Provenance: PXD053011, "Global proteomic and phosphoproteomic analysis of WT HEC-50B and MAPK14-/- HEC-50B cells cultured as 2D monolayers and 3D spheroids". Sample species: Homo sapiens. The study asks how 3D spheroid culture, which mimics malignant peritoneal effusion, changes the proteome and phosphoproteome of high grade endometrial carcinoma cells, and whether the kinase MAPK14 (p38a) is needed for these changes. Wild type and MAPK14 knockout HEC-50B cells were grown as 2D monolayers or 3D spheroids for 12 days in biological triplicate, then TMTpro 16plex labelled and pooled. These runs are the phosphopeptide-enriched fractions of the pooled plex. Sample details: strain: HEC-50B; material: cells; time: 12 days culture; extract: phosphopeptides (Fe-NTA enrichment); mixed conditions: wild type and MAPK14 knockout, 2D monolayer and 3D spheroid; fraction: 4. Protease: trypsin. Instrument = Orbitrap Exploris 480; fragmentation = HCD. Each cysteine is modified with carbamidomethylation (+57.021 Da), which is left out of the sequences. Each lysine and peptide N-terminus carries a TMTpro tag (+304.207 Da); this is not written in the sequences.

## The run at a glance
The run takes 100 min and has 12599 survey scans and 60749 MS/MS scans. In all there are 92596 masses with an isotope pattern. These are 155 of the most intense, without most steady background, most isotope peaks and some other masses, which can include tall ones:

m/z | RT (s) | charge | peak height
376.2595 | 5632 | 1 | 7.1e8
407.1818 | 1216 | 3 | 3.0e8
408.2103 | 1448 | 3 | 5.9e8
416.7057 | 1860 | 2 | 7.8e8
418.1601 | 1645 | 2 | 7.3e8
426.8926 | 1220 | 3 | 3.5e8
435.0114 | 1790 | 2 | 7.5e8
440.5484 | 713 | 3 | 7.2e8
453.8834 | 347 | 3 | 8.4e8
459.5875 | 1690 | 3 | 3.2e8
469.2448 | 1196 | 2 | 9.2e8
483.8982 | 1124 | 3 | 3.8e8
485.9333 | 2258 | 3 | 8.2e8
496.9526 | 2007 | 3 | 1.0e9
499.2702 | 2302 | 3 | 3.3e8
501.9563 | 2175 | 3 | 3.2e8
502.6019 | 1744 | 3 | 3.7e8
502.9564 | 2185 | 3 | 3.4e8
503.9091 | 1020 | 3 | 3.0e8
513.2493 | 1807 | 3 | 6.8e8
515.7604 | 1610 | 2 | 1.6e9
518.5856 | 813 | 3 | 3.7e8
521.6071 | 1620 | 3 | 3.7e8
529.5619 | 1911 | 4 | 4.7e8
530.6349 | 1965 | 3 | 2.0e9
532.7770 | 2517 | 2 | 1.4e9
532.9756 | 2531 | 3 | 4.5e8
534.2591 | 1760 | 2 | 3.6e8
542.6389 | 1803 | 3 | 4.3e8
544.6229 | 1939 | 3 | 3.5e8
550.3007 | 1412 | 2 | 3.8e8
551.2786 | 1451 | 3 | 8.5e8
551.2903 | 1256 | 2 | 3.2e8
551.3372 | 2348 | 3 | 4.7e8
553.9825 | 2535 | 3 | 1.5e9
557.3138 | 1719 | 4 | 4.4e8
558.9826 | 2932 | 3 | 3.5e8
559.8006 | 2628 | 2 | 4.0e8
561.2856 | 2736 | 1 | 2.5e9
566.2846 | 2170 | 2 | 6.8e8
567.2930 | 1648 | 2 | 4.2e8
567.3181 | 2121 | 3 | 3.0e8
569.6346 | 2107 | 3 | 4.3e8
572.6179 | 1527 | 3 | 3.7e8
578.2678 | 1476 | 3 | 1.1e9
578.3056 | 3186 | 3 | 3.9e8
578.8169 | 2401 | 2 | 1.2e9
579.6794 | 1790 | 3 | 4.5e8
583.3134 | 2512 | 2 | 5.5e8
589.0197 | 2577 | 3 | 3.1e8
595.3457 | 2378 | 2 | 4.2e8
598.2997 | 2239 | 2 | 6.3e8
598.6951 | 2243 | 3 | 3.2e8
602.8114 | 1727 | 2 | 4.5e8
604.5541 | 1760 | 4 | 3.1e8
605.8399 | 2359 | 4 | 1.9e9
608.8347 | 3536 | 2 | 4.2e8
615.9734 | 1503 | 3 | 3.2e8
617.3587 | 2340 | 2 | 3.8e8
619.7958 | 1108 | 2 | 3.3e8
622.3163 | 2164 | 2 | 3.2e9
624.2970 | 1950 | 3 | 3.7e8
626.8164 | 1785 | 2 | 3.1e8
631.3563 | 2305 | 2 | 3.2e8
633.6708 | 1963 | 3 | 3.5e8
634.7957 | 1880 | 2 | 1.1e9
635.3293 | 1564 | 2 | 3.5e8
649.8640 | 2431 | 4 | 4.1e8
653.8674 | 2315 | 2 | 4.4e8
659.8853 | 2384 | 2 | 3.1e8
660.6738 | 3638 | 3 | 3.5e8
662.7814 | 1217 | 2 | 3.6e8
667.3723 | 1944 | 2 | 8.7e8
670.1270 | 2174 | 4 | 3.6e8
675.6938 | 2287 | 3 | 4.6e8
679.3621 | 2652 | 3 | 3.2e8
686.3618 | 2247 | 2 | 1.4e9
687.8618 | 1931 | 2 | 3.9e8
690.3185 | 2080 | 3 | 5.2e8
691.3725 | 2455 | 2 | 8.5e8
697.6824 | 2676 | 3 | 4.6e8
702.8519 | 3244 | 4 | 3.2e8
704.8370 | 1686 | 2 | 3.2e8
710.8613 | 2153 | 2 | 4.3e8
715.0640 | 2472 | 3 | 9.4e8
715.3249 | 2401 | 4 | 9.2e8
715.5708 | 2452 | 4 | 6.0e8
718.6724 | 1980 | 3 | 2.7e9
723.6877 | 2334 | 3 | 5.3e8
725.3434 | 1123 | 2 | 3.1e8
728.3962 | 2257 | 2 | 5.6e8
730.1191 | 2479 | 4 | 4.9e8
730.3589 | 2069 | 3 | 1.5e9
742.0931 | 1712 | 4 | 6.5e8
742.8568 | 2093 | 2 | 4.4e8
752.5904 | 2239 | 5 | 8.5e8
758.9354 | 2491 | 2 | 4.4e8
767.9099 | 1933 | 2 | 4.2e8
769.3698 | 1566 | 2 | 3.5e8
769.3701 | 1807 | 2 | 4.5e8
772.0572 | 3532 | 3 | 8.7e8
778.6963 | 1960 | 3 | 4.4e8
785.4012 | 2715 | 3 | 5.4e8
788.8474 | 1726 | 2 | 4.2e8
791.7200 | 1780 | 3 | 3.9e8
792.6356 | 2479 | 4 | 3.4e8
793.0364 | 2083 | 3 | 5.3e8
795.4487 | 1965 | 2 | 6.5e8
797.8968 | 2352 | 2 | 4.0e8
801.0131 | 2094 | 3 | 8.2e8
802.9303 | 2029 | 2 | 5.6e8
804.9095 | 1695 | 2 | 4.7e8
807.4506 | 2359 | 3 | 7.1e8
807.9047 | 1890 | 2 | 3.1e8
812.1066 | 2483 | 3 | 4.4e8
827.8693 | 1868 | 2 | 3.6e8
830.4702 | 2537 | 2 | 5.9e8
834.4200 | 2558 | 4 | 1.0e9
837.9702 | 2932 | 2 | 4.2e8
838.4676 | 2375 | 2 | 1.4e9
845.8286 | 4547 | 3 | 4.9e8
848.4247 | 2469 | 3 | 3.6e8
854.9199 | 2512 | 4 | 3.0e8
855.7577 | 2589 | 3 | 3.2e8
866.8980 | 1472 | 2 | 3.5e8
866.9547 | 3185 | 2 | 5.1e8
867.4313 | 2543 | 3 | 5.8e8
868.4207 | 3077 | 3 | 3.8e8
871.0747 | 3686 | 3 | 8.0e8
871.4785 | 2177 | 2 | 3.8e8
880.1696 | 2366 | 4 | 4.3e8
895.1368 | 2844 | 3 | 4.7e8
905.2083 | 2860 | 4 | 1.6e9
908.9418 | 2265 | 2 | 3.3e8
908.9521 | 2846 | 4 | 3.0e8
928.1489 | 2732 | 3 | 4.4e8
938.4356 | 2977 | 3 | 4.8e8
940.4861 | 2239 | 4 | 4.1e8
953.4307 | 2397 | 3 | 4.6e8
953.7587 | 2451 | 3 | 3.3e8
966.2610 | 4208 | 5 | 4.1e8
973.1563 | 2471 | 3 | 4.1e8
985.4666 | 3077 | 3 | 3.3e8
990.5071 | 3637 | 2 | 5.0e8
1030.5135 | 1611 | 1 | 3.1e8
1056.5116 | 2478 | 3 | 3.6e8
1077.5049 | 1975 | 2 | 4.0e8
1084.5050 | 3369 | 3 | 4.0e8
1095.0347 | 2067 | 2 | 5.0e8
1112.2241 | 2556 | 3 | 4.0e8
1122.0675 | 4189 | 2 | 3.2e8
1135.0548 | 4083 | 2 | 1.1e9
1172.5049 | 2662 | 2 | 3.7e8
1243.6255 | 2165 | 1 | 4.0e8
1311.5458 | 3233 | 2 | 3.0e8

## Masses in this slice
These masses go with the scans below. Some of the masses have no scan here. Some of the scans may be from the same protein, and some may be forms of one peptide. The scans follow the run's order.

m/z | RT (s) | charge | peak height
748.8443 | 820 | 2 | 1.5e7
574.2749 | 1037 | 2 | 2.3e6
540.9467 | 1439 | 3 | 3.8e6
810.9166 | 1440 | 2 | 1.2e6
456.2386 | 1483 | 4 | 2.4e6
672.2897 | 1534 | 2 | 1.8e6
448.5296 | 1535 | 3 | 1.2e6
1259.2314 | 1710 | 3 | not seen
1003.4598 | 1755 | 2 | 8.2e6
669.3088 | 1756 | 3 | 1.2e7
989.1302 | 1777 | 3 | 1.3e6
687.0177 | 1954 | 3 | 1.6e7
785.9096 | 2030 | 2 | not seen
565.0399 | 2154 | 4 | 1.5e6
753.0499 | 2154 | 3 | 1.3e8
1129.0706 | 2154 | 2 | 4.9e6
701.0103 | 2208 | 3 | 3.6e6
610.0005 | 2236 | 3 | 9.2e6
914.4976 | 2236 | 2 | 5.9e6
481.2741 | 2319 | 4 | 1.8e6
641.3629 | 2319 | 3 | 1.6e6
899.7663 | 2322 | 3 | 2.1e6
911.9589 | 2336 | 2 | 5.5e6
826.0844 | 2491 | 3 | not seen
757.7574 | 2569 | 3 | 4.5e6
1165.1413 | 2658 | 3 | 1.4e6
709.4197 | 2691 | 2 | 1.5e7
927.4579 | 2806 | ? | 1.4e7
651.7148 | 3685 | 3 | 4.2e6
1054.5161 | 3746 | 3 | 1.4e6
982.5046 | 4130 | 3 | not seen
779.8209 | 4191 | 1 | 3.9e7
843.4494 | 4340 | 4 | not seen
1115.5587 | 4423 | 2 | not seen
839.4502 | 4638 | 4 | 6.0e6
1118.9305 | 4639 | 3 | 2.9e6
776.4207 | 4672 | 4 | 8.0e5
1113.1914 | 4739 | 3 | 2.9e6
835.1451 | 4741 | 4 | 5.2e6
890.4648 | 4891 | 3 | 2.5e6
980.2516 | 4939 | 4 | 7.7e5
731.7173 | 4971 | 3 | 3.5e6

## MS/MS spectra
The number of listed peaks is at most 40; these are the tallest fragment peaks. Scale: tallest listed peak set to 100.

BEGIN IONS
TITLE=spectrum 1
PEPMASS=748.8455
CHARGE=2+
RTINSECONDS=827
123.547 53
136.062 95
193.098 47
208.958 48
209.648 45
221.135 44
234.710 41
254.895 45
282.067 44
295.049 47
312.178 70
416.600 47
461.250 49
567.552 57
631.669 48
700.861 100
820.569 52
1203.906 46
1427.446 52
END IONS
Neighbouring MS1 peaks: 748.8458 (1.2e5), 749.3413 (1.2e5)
Suggested sequence: none found

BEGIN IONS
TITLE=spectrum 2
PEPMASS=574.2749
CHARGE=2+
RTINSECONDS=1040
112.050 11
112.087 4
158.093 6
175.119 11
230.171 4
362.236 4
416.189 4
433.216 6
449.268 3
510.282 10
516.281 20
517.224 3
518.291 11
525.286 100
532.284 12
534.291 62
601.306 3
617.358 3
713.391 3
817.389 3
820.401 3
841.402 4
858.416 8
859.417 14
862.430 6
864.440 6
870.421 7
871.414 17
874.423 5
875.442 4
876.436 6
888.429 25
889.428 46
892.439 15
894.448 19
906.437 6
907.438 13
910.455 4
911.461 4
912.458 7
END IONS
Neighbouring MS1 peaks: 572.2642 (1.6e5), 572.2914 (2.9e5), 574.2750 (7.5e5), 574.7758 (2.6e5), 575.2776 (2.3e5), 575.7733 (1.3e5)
Suggested sequence: GSS[+79.9663]VGGGSR
Confidence: confident
Source protein: Mitogen-activated protein kinase kinase kinase 5 (MAP3K5, Q99683)
Fragment matches: 112.087 R-17 immonium | 158.093 y1-17 | 175.119 y1 | 362.236 b1 | 416.189 y5-17 | 433.216 y5 | 449.268 b2 | 518.291 b3-98 | 525.286 precursor-98(2+) | 532.284 y6 | 601.306 y7-98 | 617.358 b4-98

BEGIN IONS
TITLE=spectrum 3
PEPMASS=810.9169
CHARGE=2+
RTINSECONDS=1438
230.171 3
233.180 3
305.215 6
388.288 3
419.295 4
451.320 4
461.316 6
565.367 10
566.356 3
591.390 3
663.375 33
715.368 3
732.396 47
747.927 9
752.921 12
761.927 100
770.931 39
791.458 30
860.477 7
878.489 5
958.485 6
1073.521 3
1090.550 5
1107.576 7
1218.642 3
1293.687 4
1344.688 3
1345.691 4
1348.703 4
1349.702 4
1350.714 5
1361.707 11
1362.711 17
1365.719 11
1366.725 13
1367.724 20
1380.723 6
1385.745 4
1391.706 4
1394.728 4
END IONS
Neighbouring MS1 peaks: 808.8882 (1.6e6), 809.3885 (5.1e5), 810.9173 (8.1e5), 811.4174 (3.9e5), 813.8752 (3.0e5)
Suggested sequence: RSDS[+79.9663]PENK
Confidence: confident
Source protein: WW domain-containing adapter protein with coiled-coil (WAC, Q9BTA9)
Fragment matches: 305.215 tag ion | 451.320 y1 | 461.316 b1 | 565.367 y2 | 663.375 b3 | 732.396 b4-98 | 761.927 precursor-98(2+) | 791.458 y4 | 860.477 y5-98 | 958.485 b6-98

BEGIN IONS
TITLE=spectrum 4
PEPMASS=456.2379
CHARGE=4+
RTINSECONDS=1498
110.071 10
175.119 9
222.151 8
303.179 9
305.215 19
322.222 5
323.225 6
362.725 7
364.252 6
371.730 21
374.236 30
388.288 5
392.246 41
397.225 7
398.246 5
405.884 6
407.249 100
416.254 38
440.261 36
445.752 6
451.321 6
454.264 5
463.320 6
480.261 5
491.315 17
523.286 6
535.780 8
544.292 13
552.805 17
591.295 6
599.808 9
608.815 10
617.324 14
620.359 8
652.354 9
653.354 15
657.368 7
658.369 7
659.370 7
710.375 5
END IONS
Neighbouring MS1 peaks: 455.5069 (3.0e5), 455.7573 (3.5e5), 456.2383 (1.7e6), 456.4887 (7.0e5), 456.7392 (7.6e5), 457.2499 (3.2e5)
Suggested sequence: SVEQS[+79.9663]PPRERPR
Confidence: probable
Source protein: Dapper homolog 3 (DACT3, Q96B18)
Fragment matches: 175.119 y1 | 303.179 y7(3+) | 305.215 tag ion | 364.252 a1 | 392.246 b1 | 397.225 y6-17(2+) | 445.752 y7-17(2+) | 454.264 y7(2+) | 463.320 a2 | 491.315 b2 | 552.805 y9-98(2+) | 617.324 y10-98(2+) | 620.359 b3

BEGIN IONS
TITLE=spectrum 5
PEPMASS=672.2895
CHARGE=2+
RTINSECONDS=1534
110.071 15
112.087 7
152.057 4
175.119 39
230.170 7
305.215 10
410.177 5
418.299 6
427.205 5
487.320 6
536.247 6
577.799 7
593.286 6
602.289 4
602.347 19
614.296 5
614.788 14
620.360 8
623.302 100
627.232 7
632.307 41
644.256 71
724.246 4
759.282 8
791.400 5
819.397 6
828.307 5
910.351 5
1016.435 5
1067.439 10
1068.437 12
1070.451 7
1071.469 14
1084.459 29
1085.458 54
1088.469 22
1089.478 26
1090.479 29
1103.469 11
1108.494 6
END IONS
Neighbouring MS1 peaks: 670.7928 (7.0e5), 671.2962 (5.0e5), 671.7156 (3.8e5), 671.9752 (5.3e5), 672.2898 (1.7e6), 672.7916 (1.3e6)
Suggested sequence: LS[+79.9663]DGCHDR
Confidence: confident
Source protein: WW domain-containing adapter protein with coiled-coil (WAC, Q9BTA9)
Fragment matches: 110.071 H immonium | 112.087 R-17 immonium | 175.119 y1 | 305.215 tag ion | 410.177 y3-17 | 418.299 b1 | 427.205 y3 | 487.320 b2-98 | 536.247 b7-98(2+) | 602.347 b3-98 | 623.302 precursor-98(2+) | 627.232 y5-17 | 644.256 y5 | 759.282 y6 | 819.397 b5-98 | 828.307 y7-98

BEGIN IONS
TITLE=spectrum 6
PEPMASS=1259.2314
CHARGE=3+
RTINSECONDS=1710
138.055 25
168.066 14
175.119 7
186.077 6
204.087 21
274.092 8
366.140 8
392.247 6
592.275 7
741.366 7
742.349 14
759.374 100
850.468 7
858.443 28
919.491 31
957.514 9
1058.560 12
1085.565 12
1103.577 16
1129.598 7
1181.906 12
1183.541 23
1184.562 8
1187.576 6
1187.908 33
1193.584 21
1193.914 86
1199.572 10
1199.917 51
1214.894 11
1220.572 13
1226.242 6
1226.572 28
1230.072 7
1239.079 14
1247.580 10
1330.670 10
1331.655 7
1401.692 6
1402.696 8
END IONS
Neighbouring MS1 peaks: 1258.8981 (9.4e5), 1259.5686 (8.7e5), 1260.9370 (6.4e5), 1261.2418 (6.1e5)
Suggested sequence: SSSQRS[+79.9663]PS[+79.9663]PGPNHTSNSSNASNATVVPQNSSAR isolated at M+1
Confidence: likely
Source protein: WW domain-containing adapter protein with coiled-coil (WAC, Q9BTA9), if the peptide is right
Fragment matches: 175.119 y1 | 392.247 b1 | 592.275 b8-98(2+) | 741.366 y7-18 | 742.349 y7-17 | 759.374 y7 | 850.468 b5 | 858.443 y8 | 919.491 b6-98 | 957.514 y9 | 1058.560 y10 | 1129.598 y11 | 1183.541 b8-98 | 1226.242 precursor-98(3+) | 1226.572 precursor-98(3+) M+1 | 1239.079 y25-17(2+) | 1247.580 y25(2+) | 1330.670 y13

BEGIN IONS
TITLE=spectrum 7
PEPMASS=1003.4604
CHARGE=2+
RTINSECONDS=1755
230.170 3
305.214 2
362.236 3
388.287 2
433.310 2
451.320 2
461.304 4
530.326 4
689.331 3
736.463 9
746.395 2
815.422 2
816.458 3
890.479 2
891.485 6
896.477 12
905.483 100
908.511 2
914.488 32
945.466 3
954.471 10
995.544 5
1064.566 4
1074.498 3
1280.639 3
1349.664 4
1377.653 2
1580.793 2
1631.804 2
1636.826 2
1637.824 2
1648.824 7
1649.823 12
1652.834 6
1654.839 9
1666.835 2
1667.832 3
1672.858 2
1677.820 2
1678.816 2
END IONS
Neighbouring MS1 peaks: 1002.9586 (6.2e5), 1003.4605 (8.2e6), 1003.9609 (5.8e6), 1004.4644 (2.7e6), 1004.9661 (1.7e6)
Suggested sequence: GVS[+79.9663]SES[+79.9663]SGDREK
Confidence: probable
Source protein: Splicing factor 3B subunit 2 (SF3B2, Q13435)
Fragment matches: 305.214 tag ion | 362.236 b1 | 433.310 a2 | 451.320 y1 | 461.304 b2 | 530.326 b3-98 | 736.463 y3 | 746.395 b5-98 | 891.485 y5-17 | 908.511 y5 | 954.471 precursor-98(2+) | 995.544 y6 | 1064.566 y7-98 | 1280.639 y9-98

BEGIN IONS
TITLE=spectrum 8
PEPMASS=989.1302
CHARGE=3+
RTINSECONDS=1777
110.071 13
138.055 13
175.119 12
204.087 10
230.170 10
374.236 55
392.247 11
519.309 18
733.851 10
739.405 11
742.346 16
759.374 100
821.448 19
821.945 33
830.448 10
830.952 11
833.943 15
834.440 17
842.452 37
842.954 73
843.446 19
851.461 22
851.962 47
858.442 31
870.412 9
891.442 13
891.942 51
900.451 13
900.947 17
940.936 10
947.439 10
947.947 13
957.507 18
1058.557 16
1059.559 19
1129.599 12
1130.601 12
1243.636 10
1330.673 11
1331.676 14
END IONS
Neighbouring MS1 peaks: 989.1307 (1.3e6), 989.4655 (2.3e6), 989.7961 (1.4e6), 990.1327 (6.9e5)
Suggested sequence: S[+79.9663]PGPNHTSNSSNASNATVVPQNSSAR
Confidence: likely
Source protein: WW domain-containing adapter protein with coiled-coil (WAC, Q9BTA9), if the peptide is right
Fragment matches: 110.071 H immonium | 175.119 y1 | 733.851 b12-98(2+) | 739.405 b5-98 | 742.346 y7-17 | 759.374 y7 | 858.442 y8 | 957.507 y9 | 1058.557 y10 | 1059.559 y10 M+1 | 1129.599 y11 | 1130.601 y11 M+1 | 1243.636 y12 | 1330.673 y13 | 1331.676 y13 M+1

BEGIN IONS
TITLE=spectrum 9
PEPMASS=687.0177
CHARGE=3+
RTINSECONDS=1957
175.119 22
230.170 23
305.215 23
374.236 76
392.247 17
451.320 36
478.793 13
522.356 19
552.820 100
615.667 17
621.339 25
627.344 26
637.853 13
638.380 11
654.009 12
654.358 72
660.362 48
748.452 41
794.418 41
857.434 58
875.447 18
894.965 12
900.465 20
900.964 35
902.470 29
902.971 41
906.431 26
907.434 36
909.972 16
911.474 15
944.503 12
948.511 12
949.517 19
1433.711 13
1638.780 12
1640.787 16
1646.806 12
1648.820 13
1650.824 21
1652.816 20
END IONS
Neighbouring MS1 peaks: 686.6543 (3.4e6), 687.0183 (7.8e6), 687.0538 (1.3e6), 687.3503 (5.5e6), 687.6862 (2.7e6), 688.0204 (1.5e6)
Suggested sequence: S[+79.9663]PAAEDAREPEAK
Confidence: probable
Source protein: Symplekin (SYMPK, Q92797)
Fragment matches: 305.215 tag ion | 451.320 y1 | 522.356 y2 | 552.820 y7(2+) | 654.358 precursor-98(3+) | 748.452 y4 | 794.418 y12(2+) | 857.434 b6-98

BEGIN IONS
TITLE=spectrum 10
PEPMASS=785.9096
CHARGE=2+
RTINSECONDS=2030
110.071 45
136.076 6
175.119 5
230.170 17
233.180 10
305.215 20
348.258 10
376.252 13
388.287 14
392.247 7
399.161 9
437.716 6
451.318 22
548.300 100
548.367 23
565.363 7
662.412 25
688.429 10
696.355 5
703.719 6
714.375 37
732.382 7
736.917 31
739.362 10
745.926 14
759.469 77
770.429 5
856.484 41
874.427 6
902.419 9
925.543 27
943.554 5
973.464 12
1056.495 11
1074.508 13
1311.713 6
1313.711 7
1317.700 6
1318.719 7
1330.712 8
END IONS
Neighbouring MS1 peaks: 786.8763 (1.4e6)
Suggested sequence: AGDPS[+79.9663]PPNK
Confidence: confident
Source protein: WW domain-containing adapter protein with coiled-coil (WAC, Q9BTA9)
Fragment matches: 305.215 tag ion | 348.258 a1 | 376.252 b1 | 451.318 y1 | 548.300 b3 | 565.363 y2 | 662.412 y3 | 714.375 b5-98 | 736.917 precursor-98(2+) | 759.469 y4 | 925.543 y6-98

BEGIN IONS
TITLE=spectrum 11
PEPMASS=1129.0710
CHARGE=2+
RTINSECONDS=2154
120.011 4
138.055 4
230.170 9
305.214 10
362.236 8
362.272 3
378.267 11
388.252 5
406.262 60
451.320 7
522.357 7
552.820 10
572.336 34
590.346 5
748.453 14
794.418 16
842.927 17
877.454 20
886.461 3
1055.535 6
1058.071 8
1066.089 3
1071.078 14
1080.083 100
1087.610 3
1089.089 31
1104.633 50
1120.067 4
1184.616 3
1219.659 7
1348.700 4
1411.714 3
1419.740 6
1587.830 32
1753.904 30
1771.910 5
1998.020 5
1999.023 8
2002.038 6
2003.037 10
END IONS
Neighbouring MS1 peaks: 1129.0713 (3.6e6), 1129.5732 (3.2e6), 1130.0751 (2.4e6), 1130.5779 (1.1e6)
Against scan 9, the neutral mass is about 198.10 Da heavier. The peaks in common include that scan's y1, y2, y4, y7(2+) and y12(2+).
Suggested sequence: TPS[+79.9663]PAAEDAREPEAK
Confidence: probable
Source protein: Symplekin (SYMPK, Q92797)
Fragment matches: 305.214 tag ion | 378.267 a1 | 406.262 b1 | 451.320 y1 | 522.357 y2 | 552.820 y7(2+) | 572.336 b3-98 | 748.453 y4 | 794.418 y12(2+) | 877.454 y14-98(2+) | 1055.535 b8-98 | 1080.083 precursor-98(2+) | 1087.610 y7-17 | 1104.633 y7 | 1120.067 precursor-18(2+) | 1219.659 y8 | 1348.700 y9 | 1411.714 b11-98 | 1419.740 y10 | 1587.830 y12 | 1753.904 y14-98

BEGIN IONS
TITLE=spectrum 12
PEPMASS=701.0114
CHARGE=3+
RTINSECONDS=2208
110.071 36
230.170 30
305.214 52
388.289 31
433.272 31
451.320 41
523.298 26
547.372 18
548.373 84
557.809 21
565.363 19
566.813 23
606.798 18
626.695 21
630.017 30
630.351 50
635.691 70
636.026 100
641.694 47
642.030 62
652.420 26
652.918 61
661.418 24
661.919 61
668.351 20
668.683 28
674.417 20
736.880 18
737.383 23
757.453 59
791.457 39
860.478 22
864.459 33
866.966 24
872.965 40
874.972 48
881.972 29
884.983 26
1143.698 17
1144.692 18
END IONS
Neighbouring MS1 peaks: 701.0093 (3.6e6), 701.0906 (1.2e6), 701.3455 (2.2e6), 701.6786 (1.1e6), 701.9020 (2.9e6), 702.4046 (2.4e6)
Relative to scan 3, this peptide measures about 480.19 Da heavier. The peaks in common include that scan's y1, y2 and y4.
Suggested sequence: MLRRS[+79.9663]DS[+79.9663]PENK
Confidence: probable
Source protein: WW domain-containing adapter protein with coiled-coil (WAC, Q9BTA9)
Fragment matches: 305.214 tag ion | 451.320 y1 | 523.298 b6-98(2+) | 565.363 y2 | 606.798 b7-98(2+) | 668.351 precursor-98(3+) | 668.683 precursor-98(3+) M+1 | 791.457 y4 | 860.478 y5-98

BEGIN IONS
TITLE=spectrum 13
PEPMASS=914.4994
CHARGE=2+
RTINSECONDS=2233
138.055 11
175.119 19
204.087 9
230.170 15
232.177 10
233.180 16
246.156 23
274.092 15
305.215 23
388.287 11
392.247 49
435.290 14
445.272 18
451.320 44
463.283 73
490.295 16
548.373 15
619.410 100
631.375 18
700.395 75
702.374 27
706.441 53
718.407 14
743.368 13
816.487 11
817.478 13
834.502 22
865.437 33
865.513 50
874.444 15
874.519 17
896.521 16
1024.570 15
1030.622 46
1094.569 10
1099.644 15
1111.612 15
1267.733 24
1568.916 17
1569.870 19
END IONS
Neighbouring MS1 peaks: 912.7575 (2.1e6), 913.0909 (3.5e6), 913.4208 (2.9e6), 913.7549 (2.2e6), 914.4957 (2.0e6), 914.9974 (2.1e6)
Suggested sequence: SAPAS[+79.9663]PVQSPAK
Confidence: confident
Source protein: Beta-adducin (ADD2, P35612)
Fragment matches: 305.215 tag ion | 392.247 b1 | 435.290 a2 | 445.272 b2-18 | 451.320 y1 | 463.283 b2 | 619.410 y3 | 631.375 b4 | 700.395 b5-98 | 706.441 y4 | 816.487 y5-18 | 817.478 y5-17 | 834.502 y5 | 865.513 precursor-98(2+) | 896.521 b7-98 | 1024.570 b8-98 | 1030.622 y7 | 1099.644 y8-98 | 1111.612 b9-98 | 1267.733 y10-98

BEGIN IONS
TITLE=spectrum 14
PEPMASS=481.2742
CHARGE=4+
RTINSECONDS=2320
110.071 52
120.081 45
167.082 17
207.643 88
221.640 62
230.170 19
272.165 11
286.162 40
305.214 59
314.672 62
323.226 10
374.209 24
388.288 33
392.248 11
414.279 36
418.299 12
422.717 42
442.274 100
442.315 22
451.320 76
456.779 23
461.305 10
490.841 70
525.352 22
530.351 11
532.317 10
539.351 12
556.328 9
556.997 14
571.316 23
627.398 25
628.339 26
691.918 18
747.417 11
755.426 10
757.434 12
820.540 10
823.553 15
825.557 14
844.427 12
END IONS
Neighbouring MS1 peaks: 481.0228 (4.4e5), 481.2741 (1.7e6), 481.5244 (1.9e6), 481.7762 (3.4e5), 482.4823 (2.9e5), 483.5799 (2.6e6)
Suggested sequence: HEGFS[+79.9663]PKK
Confidence: confident
Source protein: Sterile alpha motif domain-containing protein 14 (SAMD14, Q8IZD0)
Fragment matches: 110.071 H immonium | 120.081 F immonium | 221.640 b1(2+) | 286.162 b2(2+) | 305.214 tag ion | 314.672 b3(2+) | 414.279 a1 | 422.717 b5-98(2+) | 442.274 b1 | 442.315 y2(2+) | 451.320 y1 | 456.779 precursor-98(4+) | 490.841 y3(2+) | 525.352 y4-98(2+) | 571.316 b2 | 627.398 y6-98(2+) | 628.339 b3 | 691.918 y7-98(2+) | 844.427 b5-98

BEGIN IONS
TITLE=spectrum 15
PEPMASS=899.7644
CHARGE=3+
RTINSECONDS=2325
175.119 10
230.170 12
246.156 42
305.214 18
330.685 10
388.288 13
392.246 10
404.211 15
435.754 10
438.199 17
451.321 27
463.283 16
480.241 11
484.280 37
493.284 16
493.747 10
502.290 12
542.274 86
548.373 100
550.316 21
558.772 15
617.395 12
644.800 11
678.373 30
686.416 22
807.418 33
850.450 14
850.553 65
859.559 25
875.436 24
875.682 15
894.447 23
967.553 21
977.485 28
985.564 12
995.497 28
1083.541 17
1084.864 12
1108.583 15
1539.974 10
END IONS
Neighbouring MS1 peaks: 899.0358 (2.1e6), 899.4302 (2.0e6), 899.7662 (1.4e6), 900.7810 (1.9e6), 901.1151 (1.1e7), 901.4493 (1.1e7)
Suggested sequence: SASQESTLSDDSTPPSSS[+79.9663]PK isolated at M+1
Confidence: probable
Other contenders: SASQESTLSDDSTPPSS[+79.9663]SPK isolated at M+1 (unlikely)
Source protein: Sterile alpha motif domain-containing protein 14 (SAMD14, Q8IZD0)
Fragment matches for the first candidate: 305.214 tag ion | 392.246 b1 | 451.321 y1 | 463.283 b2 | 493.284 y7-98(2+) | 493.747 y6(2+) | 542.274 y7(2+) | 548.373 y2 | 550.316 b3 | 617.395 y3-98 | 678.373 b4 | 807.418 b5 | 894.447 b6 | 977.485 b7-18 | 985.564 y7-98 | 995.497 b7 | 1083.541 y7 | 1108.583 b8

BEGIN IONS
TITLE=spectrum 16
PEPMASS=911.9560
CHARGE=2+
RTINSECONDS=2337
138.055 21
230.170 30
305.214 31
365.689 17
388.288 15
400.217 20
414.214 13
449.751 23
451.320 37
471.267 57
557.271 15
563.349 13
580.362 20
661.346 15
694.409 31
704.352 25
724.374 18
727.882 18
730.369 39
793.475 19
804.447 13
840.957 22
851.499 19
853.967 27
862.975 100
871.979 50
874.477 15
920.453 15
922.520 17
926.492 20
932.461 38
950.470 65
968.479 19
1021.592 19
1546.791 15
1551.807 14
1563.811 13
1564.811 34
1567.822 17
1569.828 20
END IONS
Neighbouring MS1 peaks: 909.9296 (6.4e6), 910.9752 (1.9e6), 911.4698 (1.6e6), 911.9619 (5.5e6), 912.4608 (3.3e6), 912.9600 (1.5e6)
Suggested sequence: GGTS[+79.9663]DVEVNEK
Confidence: likely
Other contenders: GGT[+79.9663]SDVEVNEK (unlikely)
Source protein: 60 kDa heat shock protein, mitochondrial (HSPD1, P10809)
Fragment matches for the first candidate: 305.214 tag ion | 451.320 y1 | 580.362 y2 | 694.409 y3 | 704.352 b5-98 | 793.475 y4 | 862.975 precursor-98(2+) | 922.520 y5 | 932.461 b7-98 | 1021.592 y6

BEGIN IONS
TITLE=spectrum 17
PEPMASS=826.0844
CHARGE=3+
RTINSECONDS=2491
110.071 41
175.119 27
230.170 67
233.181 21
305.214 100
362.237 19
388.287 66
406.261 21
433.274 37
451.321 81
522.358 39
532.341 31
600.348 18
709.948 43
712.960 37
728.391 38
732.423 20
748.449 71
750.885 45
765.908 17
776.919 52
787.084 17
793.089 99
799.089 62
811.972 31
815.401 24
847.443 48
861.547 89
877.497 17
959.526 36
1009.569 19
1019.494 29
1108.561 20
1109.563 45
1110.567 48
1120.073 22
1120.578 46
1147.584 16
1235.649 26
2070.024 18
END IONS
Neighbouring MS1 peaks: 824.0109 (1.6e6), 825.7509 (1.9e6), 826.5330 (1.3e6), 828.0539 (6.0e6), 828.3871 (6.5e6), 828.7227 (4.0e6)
Suggested sequence: GAVAEDGDELRT[+79.9663]EPEAK isolated at M+1
Confidence: confident
Source protein: DNA repair nuclease/redox regulator APEX1 (APEX1, P27695)
Fragment matches: 305.214 tag ion | 362.237 b1 | 433.274 b2 | 451.321 y1 | 522.358 y2 | 532.341 b3 | 732.423 b5 | 748.449 y4 | 750.885 b12-98(2+) | 765.908 y11-98(2+) | 793.089 precursor-98(3+) | 815.401 b13-98(2+) | 847.443 b6 | 877.497 y5 | 1019.494 b8

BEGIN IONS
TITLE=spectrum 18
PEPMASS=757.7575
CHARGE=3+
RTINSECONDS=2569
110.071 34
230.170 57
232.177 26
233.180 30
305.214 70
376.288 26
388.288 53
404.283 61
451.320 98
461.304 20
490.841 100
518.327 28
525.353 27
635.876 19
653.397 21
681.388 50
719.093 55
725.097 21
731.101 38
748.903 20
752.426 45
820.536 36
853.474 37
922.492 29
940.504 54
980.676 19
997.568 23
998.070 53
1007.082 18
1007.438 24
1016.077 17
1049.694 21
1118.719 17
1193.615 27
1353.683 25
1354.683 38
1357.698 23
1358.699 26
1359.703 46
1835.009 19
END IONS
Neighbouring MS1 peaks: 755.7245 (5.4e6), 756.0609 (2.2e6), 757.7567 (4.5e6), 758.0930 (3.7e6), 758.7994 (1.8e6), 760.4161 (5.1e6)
Suggested sequence: VGGYATSPSS[+79.9663]PKK
Confidence: confident
Source protein: Isoform 2 of Echinoderm microtubule-associated protein-like 2 (EML2, O95834-2) (or a close relative)
Fragment matches: 305.214 tag ion | 376.288 a1 | 404.283 b1 | 451.320 y1 | 461.304 b2 | 490.841 y3(2+) | 518.327 b3 | 525.353 y4-98(2+) | 653.397 a4 | 681.388 b4 | 725.097 precursor-98(3+) | 752.426 b5 | 853.474 b6 | 922.492 b7-18 | 940.504 b7 | 980.676 y3 | 1049.694 y4-98 | 1193.615 b10-98

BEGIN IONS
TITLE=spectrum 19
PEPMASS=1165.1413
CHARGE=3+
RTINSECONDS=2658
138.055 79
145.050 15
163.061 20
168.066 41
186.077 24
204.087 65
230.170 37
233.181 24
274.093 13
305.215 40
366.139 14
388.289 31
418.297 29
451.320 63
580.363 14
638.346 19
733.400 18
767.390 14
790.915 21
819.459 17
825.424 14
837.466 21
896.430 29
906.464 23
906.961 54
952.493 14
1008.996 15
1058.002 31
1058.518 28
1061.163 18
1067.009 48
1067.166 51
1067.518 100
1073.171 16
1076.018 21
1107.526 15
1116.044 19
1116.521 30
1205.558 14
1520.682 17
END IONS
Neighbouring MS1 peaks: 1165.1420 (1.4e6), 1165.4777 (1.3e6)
Suggested sequence: GFEEEHKDS[+79.9663]DDDS[+79.9663]S[+79.9663]DDEQEK
Confidence: confident
Source protein: Splicing factor 3B subunit 2 (SF3B2, Q13435)
Fragment matches: 305.215 tag ion | 451.320 y1 | 580.363 y2 | 638.346 b3 | 733.400 b7(2+) | 767.390 b4 | 790.915 b8(2+) | 819.459 y4-18 | 825.424 b9-98(2+) | 837.466 y4 | 896.430 b5 | 952.493 y5 | 1067.518 y6

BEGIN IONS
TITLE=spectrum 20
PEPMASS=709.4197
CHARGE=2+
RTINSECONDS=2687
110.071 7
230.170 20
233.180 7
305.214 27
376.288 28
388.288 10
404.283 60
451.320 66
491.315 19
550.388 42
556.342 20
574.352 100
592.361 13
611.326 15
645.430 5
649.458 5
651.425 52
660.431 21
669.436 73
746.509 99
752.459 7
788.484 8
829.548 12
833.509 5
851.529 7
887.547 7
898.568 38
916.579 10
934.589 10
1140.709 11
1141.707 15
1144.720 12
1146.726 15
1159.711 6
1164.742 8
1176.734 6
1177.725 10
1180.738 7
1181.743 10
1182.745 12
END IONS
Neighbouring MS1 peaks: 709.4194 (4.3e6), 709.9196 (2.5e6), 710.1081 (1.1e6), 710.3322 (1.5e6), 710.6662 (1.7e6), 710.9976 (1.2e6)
Suggested sequence: VST[+79.9663]PVVK
Confidence: confident
Source protein: WW domain-containing adapter protein with coiled-coil (WAC, Q9BTA9)
Fragment matches: 305.214 tag ion | 376.288 a1 | 404.283 b1 | 451.320 y1 | 491.315 b2 | 550.388 y2 | 574.352 b3-98 | 649.458 y3 | 660.431 precursor-98(2+) | 746.509 y4 | 829.548 y5-98 | 916.579 y6-98

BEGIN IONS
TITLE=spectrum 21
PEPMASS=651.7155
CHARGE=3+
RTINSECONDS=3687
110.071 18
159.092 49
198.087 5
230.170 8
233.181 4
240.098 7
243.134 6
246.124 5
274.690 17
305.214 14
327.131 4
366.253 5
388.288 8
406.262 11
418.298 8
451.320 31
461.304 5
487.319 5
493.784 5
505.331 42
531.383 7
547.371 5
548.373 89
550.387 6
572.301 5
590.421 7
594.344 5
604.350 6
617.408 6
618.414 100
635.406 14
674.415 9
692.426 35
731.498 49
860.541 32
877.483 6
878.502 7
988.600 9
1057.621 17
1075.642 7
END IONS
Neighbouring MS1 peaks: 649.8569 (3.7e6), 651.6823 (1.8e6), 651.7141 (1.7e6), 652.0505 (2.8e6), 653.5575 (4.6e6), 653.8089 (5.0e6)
Suggested sequence: TVIIEQSWGSPK
Confidence: confident
Source protein: 60 kDa heat shock protein, mitochondrial (HSPD1, P10809)
Fragment matches: 159.092 W immonium | 243.134 int(IE) | 274.690 y2(2+) | 305.214 tag ion | 406.262 b1 | 451.320 y1 | 487.319 b2-18 | 505.331 b2 | 548.373 y2 | 590.421 a3 | 618.414 b3 | 635.406 y3 | 674.415 y4-18 | 692.426 y4 | 731.498 b4 | 860.541 b5 | 878.502 y5 | 988.600 b6 | 1057.621 b7-18

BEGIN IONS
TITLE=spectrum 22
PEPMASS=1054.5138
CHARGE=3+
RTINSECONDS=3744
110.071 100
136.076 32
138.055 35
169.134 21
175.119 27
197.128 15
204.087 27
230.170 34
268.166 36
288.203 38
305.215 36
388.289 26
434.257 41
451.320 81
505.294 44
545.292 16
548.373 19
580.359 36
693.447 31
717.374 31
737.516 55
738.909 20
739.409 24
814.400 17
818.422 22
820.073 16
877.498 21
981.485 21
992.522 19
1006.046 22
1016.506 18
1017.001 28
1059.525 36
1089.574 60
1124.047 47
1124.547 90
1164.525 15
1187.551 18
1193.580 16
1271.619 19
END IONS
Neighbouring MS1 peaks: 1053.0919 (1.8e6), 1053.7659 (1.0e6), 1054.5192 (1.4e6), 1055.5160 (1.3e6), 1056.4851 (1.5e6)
Suggested sequence: KPPAACAGDMADAAS[+79.9663]PCSVVNDLR
Confidence: possible
Source protein: Thimet oligopeptidase (THOP1, P52888), if the peptide is right
Fragment matches: 175.119 y1 | 288.203 y2 | 305.215 tag ion | 737.516 b1 | 738.909 b9(2+) | 739.409 b9(2+) M+1 | 1059.525 y9

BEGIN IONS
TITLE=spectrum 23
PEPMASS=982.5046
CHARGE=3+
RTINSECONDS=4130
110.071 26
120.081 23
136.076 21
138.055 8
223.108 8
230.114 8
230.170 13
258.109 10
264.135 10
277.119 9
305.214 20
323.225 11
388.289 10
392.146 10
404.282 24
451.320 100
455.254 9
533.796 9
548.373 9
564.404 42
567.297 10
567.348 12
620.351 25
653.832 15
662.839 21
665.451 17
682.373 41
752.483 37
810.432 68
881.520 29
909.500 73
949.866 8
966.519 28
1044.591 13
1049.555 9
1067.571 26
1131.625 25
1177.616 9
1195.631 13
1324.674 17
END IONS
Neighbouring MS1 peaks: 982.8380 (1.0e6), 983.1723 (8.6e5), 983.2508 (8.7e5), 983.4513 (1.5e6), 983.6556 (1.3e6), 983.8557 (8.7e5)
Suggested sequence: VYDQVGTQEFEDVSYESTLK
Confidence: confident
Source protein: Thimet oligopeptidase (THOP1, P52888)
Fragment matches: 120.081 F immonium | 136.076 Y immonium | 230.114 int(TQ) | 258.109 int(QE) | 277.119 int(EF) | 305.214 tag ion | 392.146 int(FED) | 404.282 b1 | 451.320 y1 | 564.404 y2 | 567.348 b2 | 665.451 y3 | 682.373 b3 | 752.483 y4 | 810.432 b4 | 881.520 y5 | 909.500 b5 | 966.519 b6 | 1044.591 y6 | 1049.555 b7-18 | 1067.571 b7 | 1131.625 y7 | 1177.616 b8-18 | 1195.631 b8 | 1324.674 b9

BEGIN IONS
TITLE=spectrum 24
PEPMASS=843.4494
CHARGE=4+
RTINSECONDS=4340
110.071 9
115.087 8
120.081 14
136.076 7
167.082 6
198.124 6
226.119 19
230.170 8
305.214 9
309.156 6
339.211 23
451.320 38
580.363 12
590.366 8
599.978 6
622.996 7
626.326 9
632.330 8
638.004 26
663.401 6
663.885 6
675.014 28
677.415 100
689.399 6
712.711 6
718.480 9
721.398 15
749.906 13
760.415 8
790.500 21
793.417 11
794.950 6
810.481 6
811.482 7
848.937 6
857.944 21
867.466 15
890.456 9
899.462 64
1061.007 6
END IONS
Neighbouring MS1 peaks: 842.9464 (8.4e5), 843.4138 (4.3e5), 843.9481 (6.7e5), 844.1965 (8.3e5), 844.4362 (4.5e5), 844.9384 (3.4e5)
Suggested sequence: KIEEAM[+15.9949]DGSET[+79.9663]PQLFTVLPEK
Confidence: probable
Source protein: Splicing factor 3B subunit 2 (SF3B2, Q13435)
Fragment matches: 120.081 F immonium | 198.124 int(PQ-28) | 226.119 int(PQ) | 305.214 tag ion | 339.211 y3(2+) | 451.320 y1 | 580.363 y2 | 590.366 b5(2+) | 663.885 b6(2+) | 677.415 y3 | 721.398 b7(2+) | 749.906 b8(2+) | 790.500 y4 | 793.417 b9(2+) | 848.937 b10-18(2+) | 857.944 b10(2+) | 899.462 b11-98(2+) | 1061.007 b13(2+)

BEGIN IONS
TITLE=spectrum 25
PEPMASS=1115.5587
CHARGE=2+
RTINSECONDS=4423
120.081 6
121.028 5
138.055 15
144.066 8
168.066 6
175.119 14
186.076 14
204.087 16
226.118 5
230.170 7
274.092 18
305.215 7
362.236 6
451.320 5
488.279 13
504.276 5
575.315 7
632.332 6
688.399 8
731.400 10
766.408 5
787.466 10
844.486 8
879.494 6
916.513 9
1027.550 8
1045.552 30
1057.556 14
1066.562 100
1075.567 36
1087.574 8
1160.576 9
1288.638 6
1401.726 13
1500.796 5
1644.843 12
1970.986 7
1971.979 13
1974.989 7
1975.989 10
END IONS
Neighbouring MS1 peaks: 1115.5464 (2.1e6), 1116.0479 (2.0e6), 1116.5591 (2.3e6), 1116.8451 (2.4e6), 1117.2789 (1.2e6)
Suggested sequence: GGS[+79.9663]GSVLQDEEVLASLER
Confidence: probable
Source protein: Ubiquitin-associated protein 1 (UBAP1, Q9NZ09)
Fragment matches: 175.119 y1 | 305.215 tag ion | 362.236 b1 | 488.279 b3-98 | 504.276 y4 | 575.315 y5 | 632.332 b5-98 | 688.399 y6 | 731.400 b6-98 | 787.466 y7 | 844.486 b7-98 | 916.513 y8 | 1027.550 y9-18 | 1045.552 y9 | 1066.562 precursor-98(2+) | 1087.574 b9-98 | 1160.576 y10 | 1288.638 y11 | 1401.726 y12 | 1500.796 y13 | 1644.843 y15

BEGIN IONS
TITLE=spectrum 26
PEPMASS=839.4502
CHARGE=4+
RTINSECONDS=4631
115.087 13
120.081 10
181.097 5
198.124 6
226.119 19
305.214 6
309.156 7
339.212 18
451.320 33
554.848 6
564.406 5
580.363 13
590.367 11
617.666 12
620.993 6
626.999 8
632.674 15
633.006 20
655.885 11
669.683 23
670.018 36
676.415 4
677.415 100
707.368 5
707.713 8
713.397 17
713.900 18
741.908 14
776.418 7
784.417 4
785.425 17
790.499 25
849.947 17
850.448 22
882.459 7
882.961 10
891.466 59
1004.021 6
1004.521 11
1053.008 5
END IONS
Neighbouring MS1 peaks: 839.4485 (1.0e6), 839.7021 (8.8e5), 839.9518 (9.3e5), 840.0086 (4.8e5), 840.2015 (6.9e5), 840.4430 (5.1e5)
Compared with scan 24, this peptide measures about 16.00 Da lighter. Recurring here: scan 24's b5(2+), y1, y2, y3, y3(2+) and y4. Shifted by that mass, divided by the ion's charge: scan 24's b6(2+) to 655.885, b7(2+) to 713.397, b8(2+) to 741.908, b9(2+) to 785.425, b10(2+) to 849.947.
Suggested sequence: KIEEAMDGSET[+79.9663]PQLFTVLPEK
Confidence: probable
Source protein: Splicing factor 3B subunit 2 (SF3B2, Q13435)
Fragment matches: 120.081 F immonium | 198.124 int(PQ-28) | 226.119 int(PQ) | 305.214 tag ion | 339.212 y3(2+) | 451.320 y1 | 554.848 b4(2+) | 580.363 y2 | 590.367 b5(2+) | 655.885 b6(2+) | 677.415 y3 | 713.397 b7(2+) | 713.900 b7(2+) M+1 | 741.908 b8(2+) | 776.418 b9-18(2+) | 785.425 b9(2+) | 790.499 y4 | 849.947 b10(2+) | 850.448 b10(2+) M+1 | 891.466 b11-98(2+) | 1004.021 b13-98(2+) | 1004.521 b13-98(2+) M+1 | 1053.008 b13(2+)

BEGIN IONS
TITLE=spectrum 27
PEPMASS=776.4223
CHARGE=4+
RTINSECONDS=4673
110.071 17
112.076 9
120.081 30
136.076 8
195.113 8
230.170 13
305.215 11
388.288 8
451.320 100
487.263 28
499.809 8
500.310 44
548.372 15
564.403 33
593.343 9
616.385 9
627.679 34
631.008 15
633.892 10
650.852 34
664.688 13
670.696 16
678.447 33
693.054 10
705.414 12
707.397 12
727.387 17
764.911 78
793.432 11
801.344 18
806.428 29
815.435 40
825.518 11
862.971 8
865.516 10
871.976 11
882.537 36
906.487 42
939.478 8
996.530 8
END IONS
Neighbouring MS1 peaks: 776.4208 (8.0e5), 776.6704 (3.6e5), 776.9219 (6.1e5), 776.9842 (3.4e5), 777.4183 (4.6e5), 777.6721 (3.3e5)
Suggested sequence: KFN[+0.9840]GEDIDTISPT[+79.9663]LGFNIK
Confidence: probable
Source protein: ADP-ribosylation factor-like protein 2 (ARL2, P36404)
Fragment matches: 120.081 F immonium | 305.215 tag ion | 451.320 y1 | 500.310 b3(2+) | 564.403 y2 | 593.343 b5(2+) | 650.852 b6(2+) | 678.447 y3 | 707.397 b7(2+) | 764.911 b8(2+) | 806.428 b9-18(2+) | 815.435 b9(2+) | 825.518 y4 | 862.971 b10-18(2+) | 865.516 y5-17 | 871.976 b10(2+) | 882.537 y5 | 906.487 b11-18(2+)

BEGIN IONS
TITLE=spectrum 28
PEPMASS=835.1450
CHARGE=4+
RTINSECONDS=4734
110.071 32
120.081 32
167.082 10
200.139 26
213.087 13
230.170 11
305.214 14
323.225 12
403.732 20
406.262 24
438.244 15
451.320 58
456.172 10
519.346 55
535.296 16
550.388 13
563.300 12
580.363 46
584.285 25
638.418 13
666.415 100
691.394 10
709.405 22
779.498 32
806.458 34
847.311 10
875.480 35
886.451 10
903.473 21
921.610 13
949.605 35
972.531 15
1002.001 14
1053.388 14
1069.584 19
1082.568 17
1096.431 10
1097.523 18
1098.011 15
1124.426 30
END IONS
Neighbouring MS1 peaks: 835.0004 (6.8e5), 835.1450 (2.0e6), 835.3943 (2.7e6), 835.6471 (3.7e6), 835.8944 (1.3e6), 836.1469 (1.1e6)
Suggested sequence: TLFLGIPDENFEDHS[+79.9663]APPS[+79.9663]PEEK
Confidence: confident
Source protein: Mitogen-activated protein kinase kinase kinase 5 (MAP3K5, Q99683)
Fragment matches: 110.071 H immonium | 120.081 F immonium | 213.087 int(PD) | 305.214 tag ion | 403.732 y4(2+) | 406.262 b1 | 438.244 y5-98(2+) | 451.320 y1 | 456.172 int(PDEN) | 519.346 b2 | 535.296 y7-98(2+) | 580.363 y2 | 584.285 y7(2+) | 638.418 a3 | 666.415 b3 | 691.394 y3-18 | 709.405 y3 | 779.498 b4 | 806.458 y4 | 875.480 y5-98 | 921.610 a6 | 949.605 b6 | 972.531 y6-98 | 1069.584 y7-98

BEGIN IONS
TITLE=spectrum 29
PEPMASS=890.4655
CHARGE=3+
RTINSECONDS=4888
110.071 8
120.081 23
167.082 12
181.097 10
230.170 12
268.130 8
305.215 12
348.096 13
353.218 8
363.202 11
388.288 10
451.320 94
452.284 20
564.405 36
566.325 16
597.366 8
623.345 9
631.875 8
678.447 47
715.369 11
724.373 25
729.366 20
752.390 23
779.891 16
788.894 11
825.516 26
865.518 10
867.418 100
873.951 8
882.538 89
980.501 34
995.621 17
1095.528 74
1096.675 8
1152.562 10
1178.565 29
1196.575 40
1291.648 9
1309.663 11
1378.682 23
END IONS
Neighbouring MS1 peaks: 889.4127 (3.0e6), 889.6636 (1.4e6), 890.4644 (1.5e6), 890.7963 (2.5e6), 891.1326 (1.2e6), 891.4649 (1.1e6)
Against scan 27, this peptide measures about 433.29 Da lighter. Shared peaks include that scan's y1, y2, y3, y4 and y5.
Suggested sequence: FNGEDIDTIS[+79.9663]PTLGFNIK
Confidence: confident
Source protein: ADP-ribosylation factor-like protein 2 (ARL2, P36404)
Fragment matches: 120.081 F immonium | 305.215 tag ion | 451.320 y1 | 452.284 b1 | 564.405 y2 | 566.325 b2 | 597.366 y8(2+) | 623.345 b3 | 631.875 y9-98(2+) | 678.447 y3 | 752.390 b4 | 825.516 y4 | 865.518 y5-17 | 867.418 b5 | 882.538 y5 | 980.501 b6 | 995.621 y6 | 1095.528 b7 | 1096.675 y7 | 1178.565 b8-18 | 1196.575 b8 | 1291.648 b9-18 | 1309.663 b9 | 1378.682 b10-98

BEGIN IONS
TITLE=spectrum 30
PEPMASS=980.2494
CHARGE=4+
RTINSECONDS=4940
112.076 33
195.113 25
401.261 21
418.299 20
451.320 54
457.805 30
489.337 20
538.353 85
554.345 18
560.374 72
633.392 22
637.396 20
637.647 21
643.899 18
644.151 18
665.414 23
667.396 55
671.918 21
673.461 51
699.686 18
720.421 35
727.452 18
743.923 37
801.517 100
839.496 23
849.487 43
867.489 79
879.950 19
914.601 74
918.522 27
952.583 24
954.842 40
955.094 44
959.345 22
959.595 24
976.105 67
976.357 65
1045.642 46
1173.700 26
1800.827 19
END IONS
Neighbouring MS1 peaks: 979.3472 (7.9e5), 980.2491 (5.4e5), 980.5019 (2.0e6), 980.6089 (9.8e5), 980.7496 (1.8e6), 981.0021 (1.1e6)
Suggested sequence: LAALQLMQQNASQLETPSSLEN[+0.9840]GGPS[+79.9663]SLESK
Confidence: possible
Other contenders: LAALQLMQQNASQLETPSSLENGGPSS[+79.9663]LESK isolated at M+1 (unlikely); LAALQLMQQNASQLET[+79.9663]PSSLENGGPSSLESK isolated at M+1 (unlikely); LAALQLMQQNASQLETPSSLENGGPS[+79.9663]SLESK isolated at M+1 (unlikely)
Source protein: Clustered mitochondria protein homolog (CLUH, O75153), if the peptide is right
Fragment matches for the first candidate: 418.299 b1 | 451.320 y1 | 489.337 b2 | 538.353 y2 | 560.374 b3 | 667.396 y3 | 673.461 b4 | 801.517 b5 | 914.601 b6 | 1045.642 b7 | 1173.700 b8

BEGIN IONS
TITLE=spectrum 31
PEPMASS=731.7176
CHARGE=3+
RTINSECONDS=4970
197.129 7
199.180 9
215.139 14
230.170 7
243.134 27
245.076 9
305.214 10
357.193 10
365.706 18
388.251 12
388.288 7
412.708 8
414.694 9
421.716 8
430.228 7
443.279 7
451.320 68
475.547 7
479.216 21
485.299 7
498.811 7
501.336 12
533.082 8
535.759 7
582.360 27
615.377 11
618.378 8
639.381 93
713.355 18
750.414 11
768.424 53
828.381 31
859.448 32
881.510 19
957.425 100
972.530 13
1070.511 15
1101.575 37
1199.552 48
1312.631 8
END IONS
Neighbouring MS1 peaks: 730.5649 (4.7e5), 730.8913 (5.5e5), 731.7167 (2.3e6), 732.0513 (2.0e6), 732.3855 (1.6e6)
Suggested sequence: T[+79.9663]LNDELEIIEGMK
Confidence: confident
Source protein: 60 kDa heat shock protein, mitochondrial (HSPD1, P10809)
Fragment matches: 215.139 int(EL-28) | 243.134 int(EL) | 245.076 int(DE) | 305.214 tag ion | 451.320 y1 | 501.336 b2-98 | 582.360 y2 | 615.377 b3-98 | 639.381 y3 | 713.355 b3 | 750.414 y4-18 | 768.424 y4 | 828.381 b4 | 859.448 b5-98 | 881.510 y5 | 957.425 b5 | 972.530 b6-98 | 1070.511 b6 | 1101.575 b7-98 | 1199.552 b7 | 1312.631 b8

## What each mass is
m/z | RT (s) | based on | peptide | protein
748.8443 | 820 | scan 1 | unknown | -
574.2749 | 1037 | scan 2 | GSS[+79.9663]VGGGSR | MAP3K5
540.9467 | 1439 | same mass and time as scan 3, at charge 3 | RSDS[+79.9663]PENK | WAC
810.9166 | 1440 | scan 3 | RSDS[+79.9663]PENK | WAC
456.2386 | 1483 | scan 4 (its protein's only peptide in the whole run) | SVEQS[+79.9663]PPRERPR | DACT3 (rests on one peptide)
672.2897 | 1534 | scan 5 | LS[+79.9663]DGCHDR | WAC
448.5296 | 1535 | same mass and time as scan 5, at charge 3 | LS[+79.9663]DGCHDR | WAC
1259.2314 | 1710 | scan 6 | SSSQRS[+79.9663]PS[+79.9663]PGPNHTSNSSNASNATVVPQNSSAR isolated at M+1 (uncertain) | WAC, if the peptide is right
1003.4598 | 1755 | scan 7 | GVS[+79.9663]SES[+79.9663]SGDREK | SF3B2
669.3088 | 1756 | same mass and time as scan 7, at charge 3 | GVS[+79.9663]SES[+79.9663]SGDREK | SF3B2
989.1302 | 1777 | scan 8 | S[+79.9663]PGPNHTSNSSNASNATVVPQNSSAR (uncertain) | WAC, if the peptide is right
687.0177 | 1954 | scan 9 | S[+79.9663]PAAEDAREPEAK | SYMPK
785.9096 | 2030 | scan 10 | AGDPS[+79.9663]PPNK | WAC
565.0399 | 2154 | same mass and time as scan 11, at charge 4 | TPS[+79.9663]PAAEDAREPEAK | SYMPK
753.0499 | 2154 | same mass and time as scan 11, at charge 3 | TPS[+79.9663]PAAEDAREPEAK | SYMPK
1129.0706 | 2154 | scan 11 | TPS[+79.9663]PAAEDAREPEAK | SYMPK
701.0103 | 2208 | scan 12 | MLRRS[+79.9663]DS[+79.9663]PENK | WAC
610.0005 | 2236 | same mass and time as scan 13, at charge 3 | SAPAS[+79.9663]PVQSPAK | ADD2
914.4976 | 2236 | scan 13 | SAPAS[+79.9663]PVQSPAK | ADD2
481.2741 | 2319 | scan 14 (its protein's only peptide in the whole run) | HEGFS[+79.9663]PKK | SAMD14 (rests on one peptide)
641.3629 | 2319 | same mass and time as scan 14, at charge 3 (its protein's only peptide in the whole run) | HEGFS[+79.9663]PKK | SAMD14 (rests on one peptide)
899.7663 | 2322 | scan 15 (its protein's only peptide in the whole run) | SASQESTLSDDSTPPSSS[+79.9663]PK isolated at M+1 (site uncertain) | SAMD14 (rests on one peptide)
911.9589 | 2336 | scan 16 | GGTS[+79.9663]DVEVNEK (site uncertain) | HSPD1
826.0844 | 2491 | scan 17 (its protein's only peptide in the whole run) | GAVAEDGDELRT[+79.9663]EPEAK isolated at M+1 | APEX1 (rests on one peptide)
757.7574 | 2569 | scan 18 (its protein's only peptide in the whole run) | VGGYATSPSS[+79.9663]PKK | EML2 (or a close relative) (rests on one peptide)
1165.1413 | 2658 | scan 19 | GFEEEHKDS[+79.9663]DDDS[+79.9663]S[+79.9663]DDEQEK | SF3B2
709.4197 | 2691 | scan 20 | VST[+79.9663]PVVK | WAC
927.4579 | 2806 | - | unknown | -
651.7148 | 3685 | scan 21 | TVIIEQSWGSPK | HSPD1
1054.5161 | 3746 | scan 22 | KPPAACAGDMADAAS[+79.9663]PCSVVNDLR (uncertain) | THOP1, if the peptide is right
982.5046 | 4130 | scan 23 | VYDQVGTQEFEDVSYESTLK | THOP1
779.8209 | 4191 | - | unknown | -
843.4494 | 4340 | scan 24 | KIEEAM[+15.9949]DGSET[+79.9663]PQLFTVLPEK | SF3B2
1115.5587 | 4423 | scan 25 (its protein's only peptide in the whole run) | GGS[+79.9663]GSVLQDEEVLASLER | UBAP1 (rests on one peptide)
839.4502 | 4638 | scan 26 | KIEEAMDGSET[+79.9663]PQLFTVLPEK | SF3B2
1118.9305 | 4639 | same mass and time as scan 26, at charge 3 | KIEEAMDGSET[+79.9663]PQLFTVLPEK | SF3B2
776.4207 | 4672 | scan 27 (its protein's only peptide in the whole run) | KFN[+0.9840]GEDIDTISPT[+79.9663]LGFNIK | ARL2 (rests on one peptide)
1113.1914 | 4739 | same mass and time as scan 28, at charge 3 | TLFLGIPDENFEDHS[+79.9663]APPS[+79.9663]PEEK | MAP3K5
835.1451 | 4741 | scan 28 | TLFLGIPDENFEDHS[+79.9663]APPS[+79.9663]PEEK | MAP3K5
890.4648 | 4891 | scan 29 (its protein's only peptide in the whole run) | FNGEDIDTIS[+79.9663]PTLGFNIK | ARL2 (rests on one peptide)
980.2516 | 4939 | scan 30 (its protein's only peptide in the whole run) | LAALQLMQQNASQLETPSSLEN[+0.9840]GGPS[+79.9663]SLESK (only a guess) | CLUH, if the peptide is right (rests on one peptide)
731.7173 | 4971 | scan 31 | T[+79.9663]LNDELEIIEGMK | HSPD1

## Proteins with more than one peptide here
- Scans 2 and 28: 2 peptides of Mitogen-activated protein kinase kinase kinase 5 (MAP3K5, Q99683). These scans cover residues 81-89 and 1015-1037 of its 1374 residues.
- Scans 3, 5, 10, 12 and 20: 5 peptides of WW domain-containing adapter protein with coiled-coil (WAC, Q9BTA9). These scans cover residues 11-18, 49-68 and 480-486 of its 647 residues. Scans 6 and 8 may belong here too.
- Scans 7, 19, 24 and 26: 3 peptides of Splicing factor 3B subunit 2 (SF3B2, Q13435). These scans cover residues 341-352, 423-442 and 770-790 of its 895 residues.
- Scans 9 and 11: 2 peptides of Symplekin (SYMPK, Q92797). These scans cover residues 1257-1271 of its 1274 residues.
- Scans 14 and 15: 2 peptides of Sterile alpha motif domain-containing protein 14 (SAMD14, Q8IZD0). These scans cover residues 263-290 of its 417 residues.
- Scans 16, 21 and 31: 3 peptides of 60 kDa heat shock protein, mitochondrial (HSPD1, P10809). These scans cover residues 61-72, 206-218 and 407-417 of its 573 residues.
- Scans 27 and 29: 2 peptides of ADP-ribosylation factor-like protein 2 (ARL2, P36404). These scans cover residues 35-53 of its 184 residues.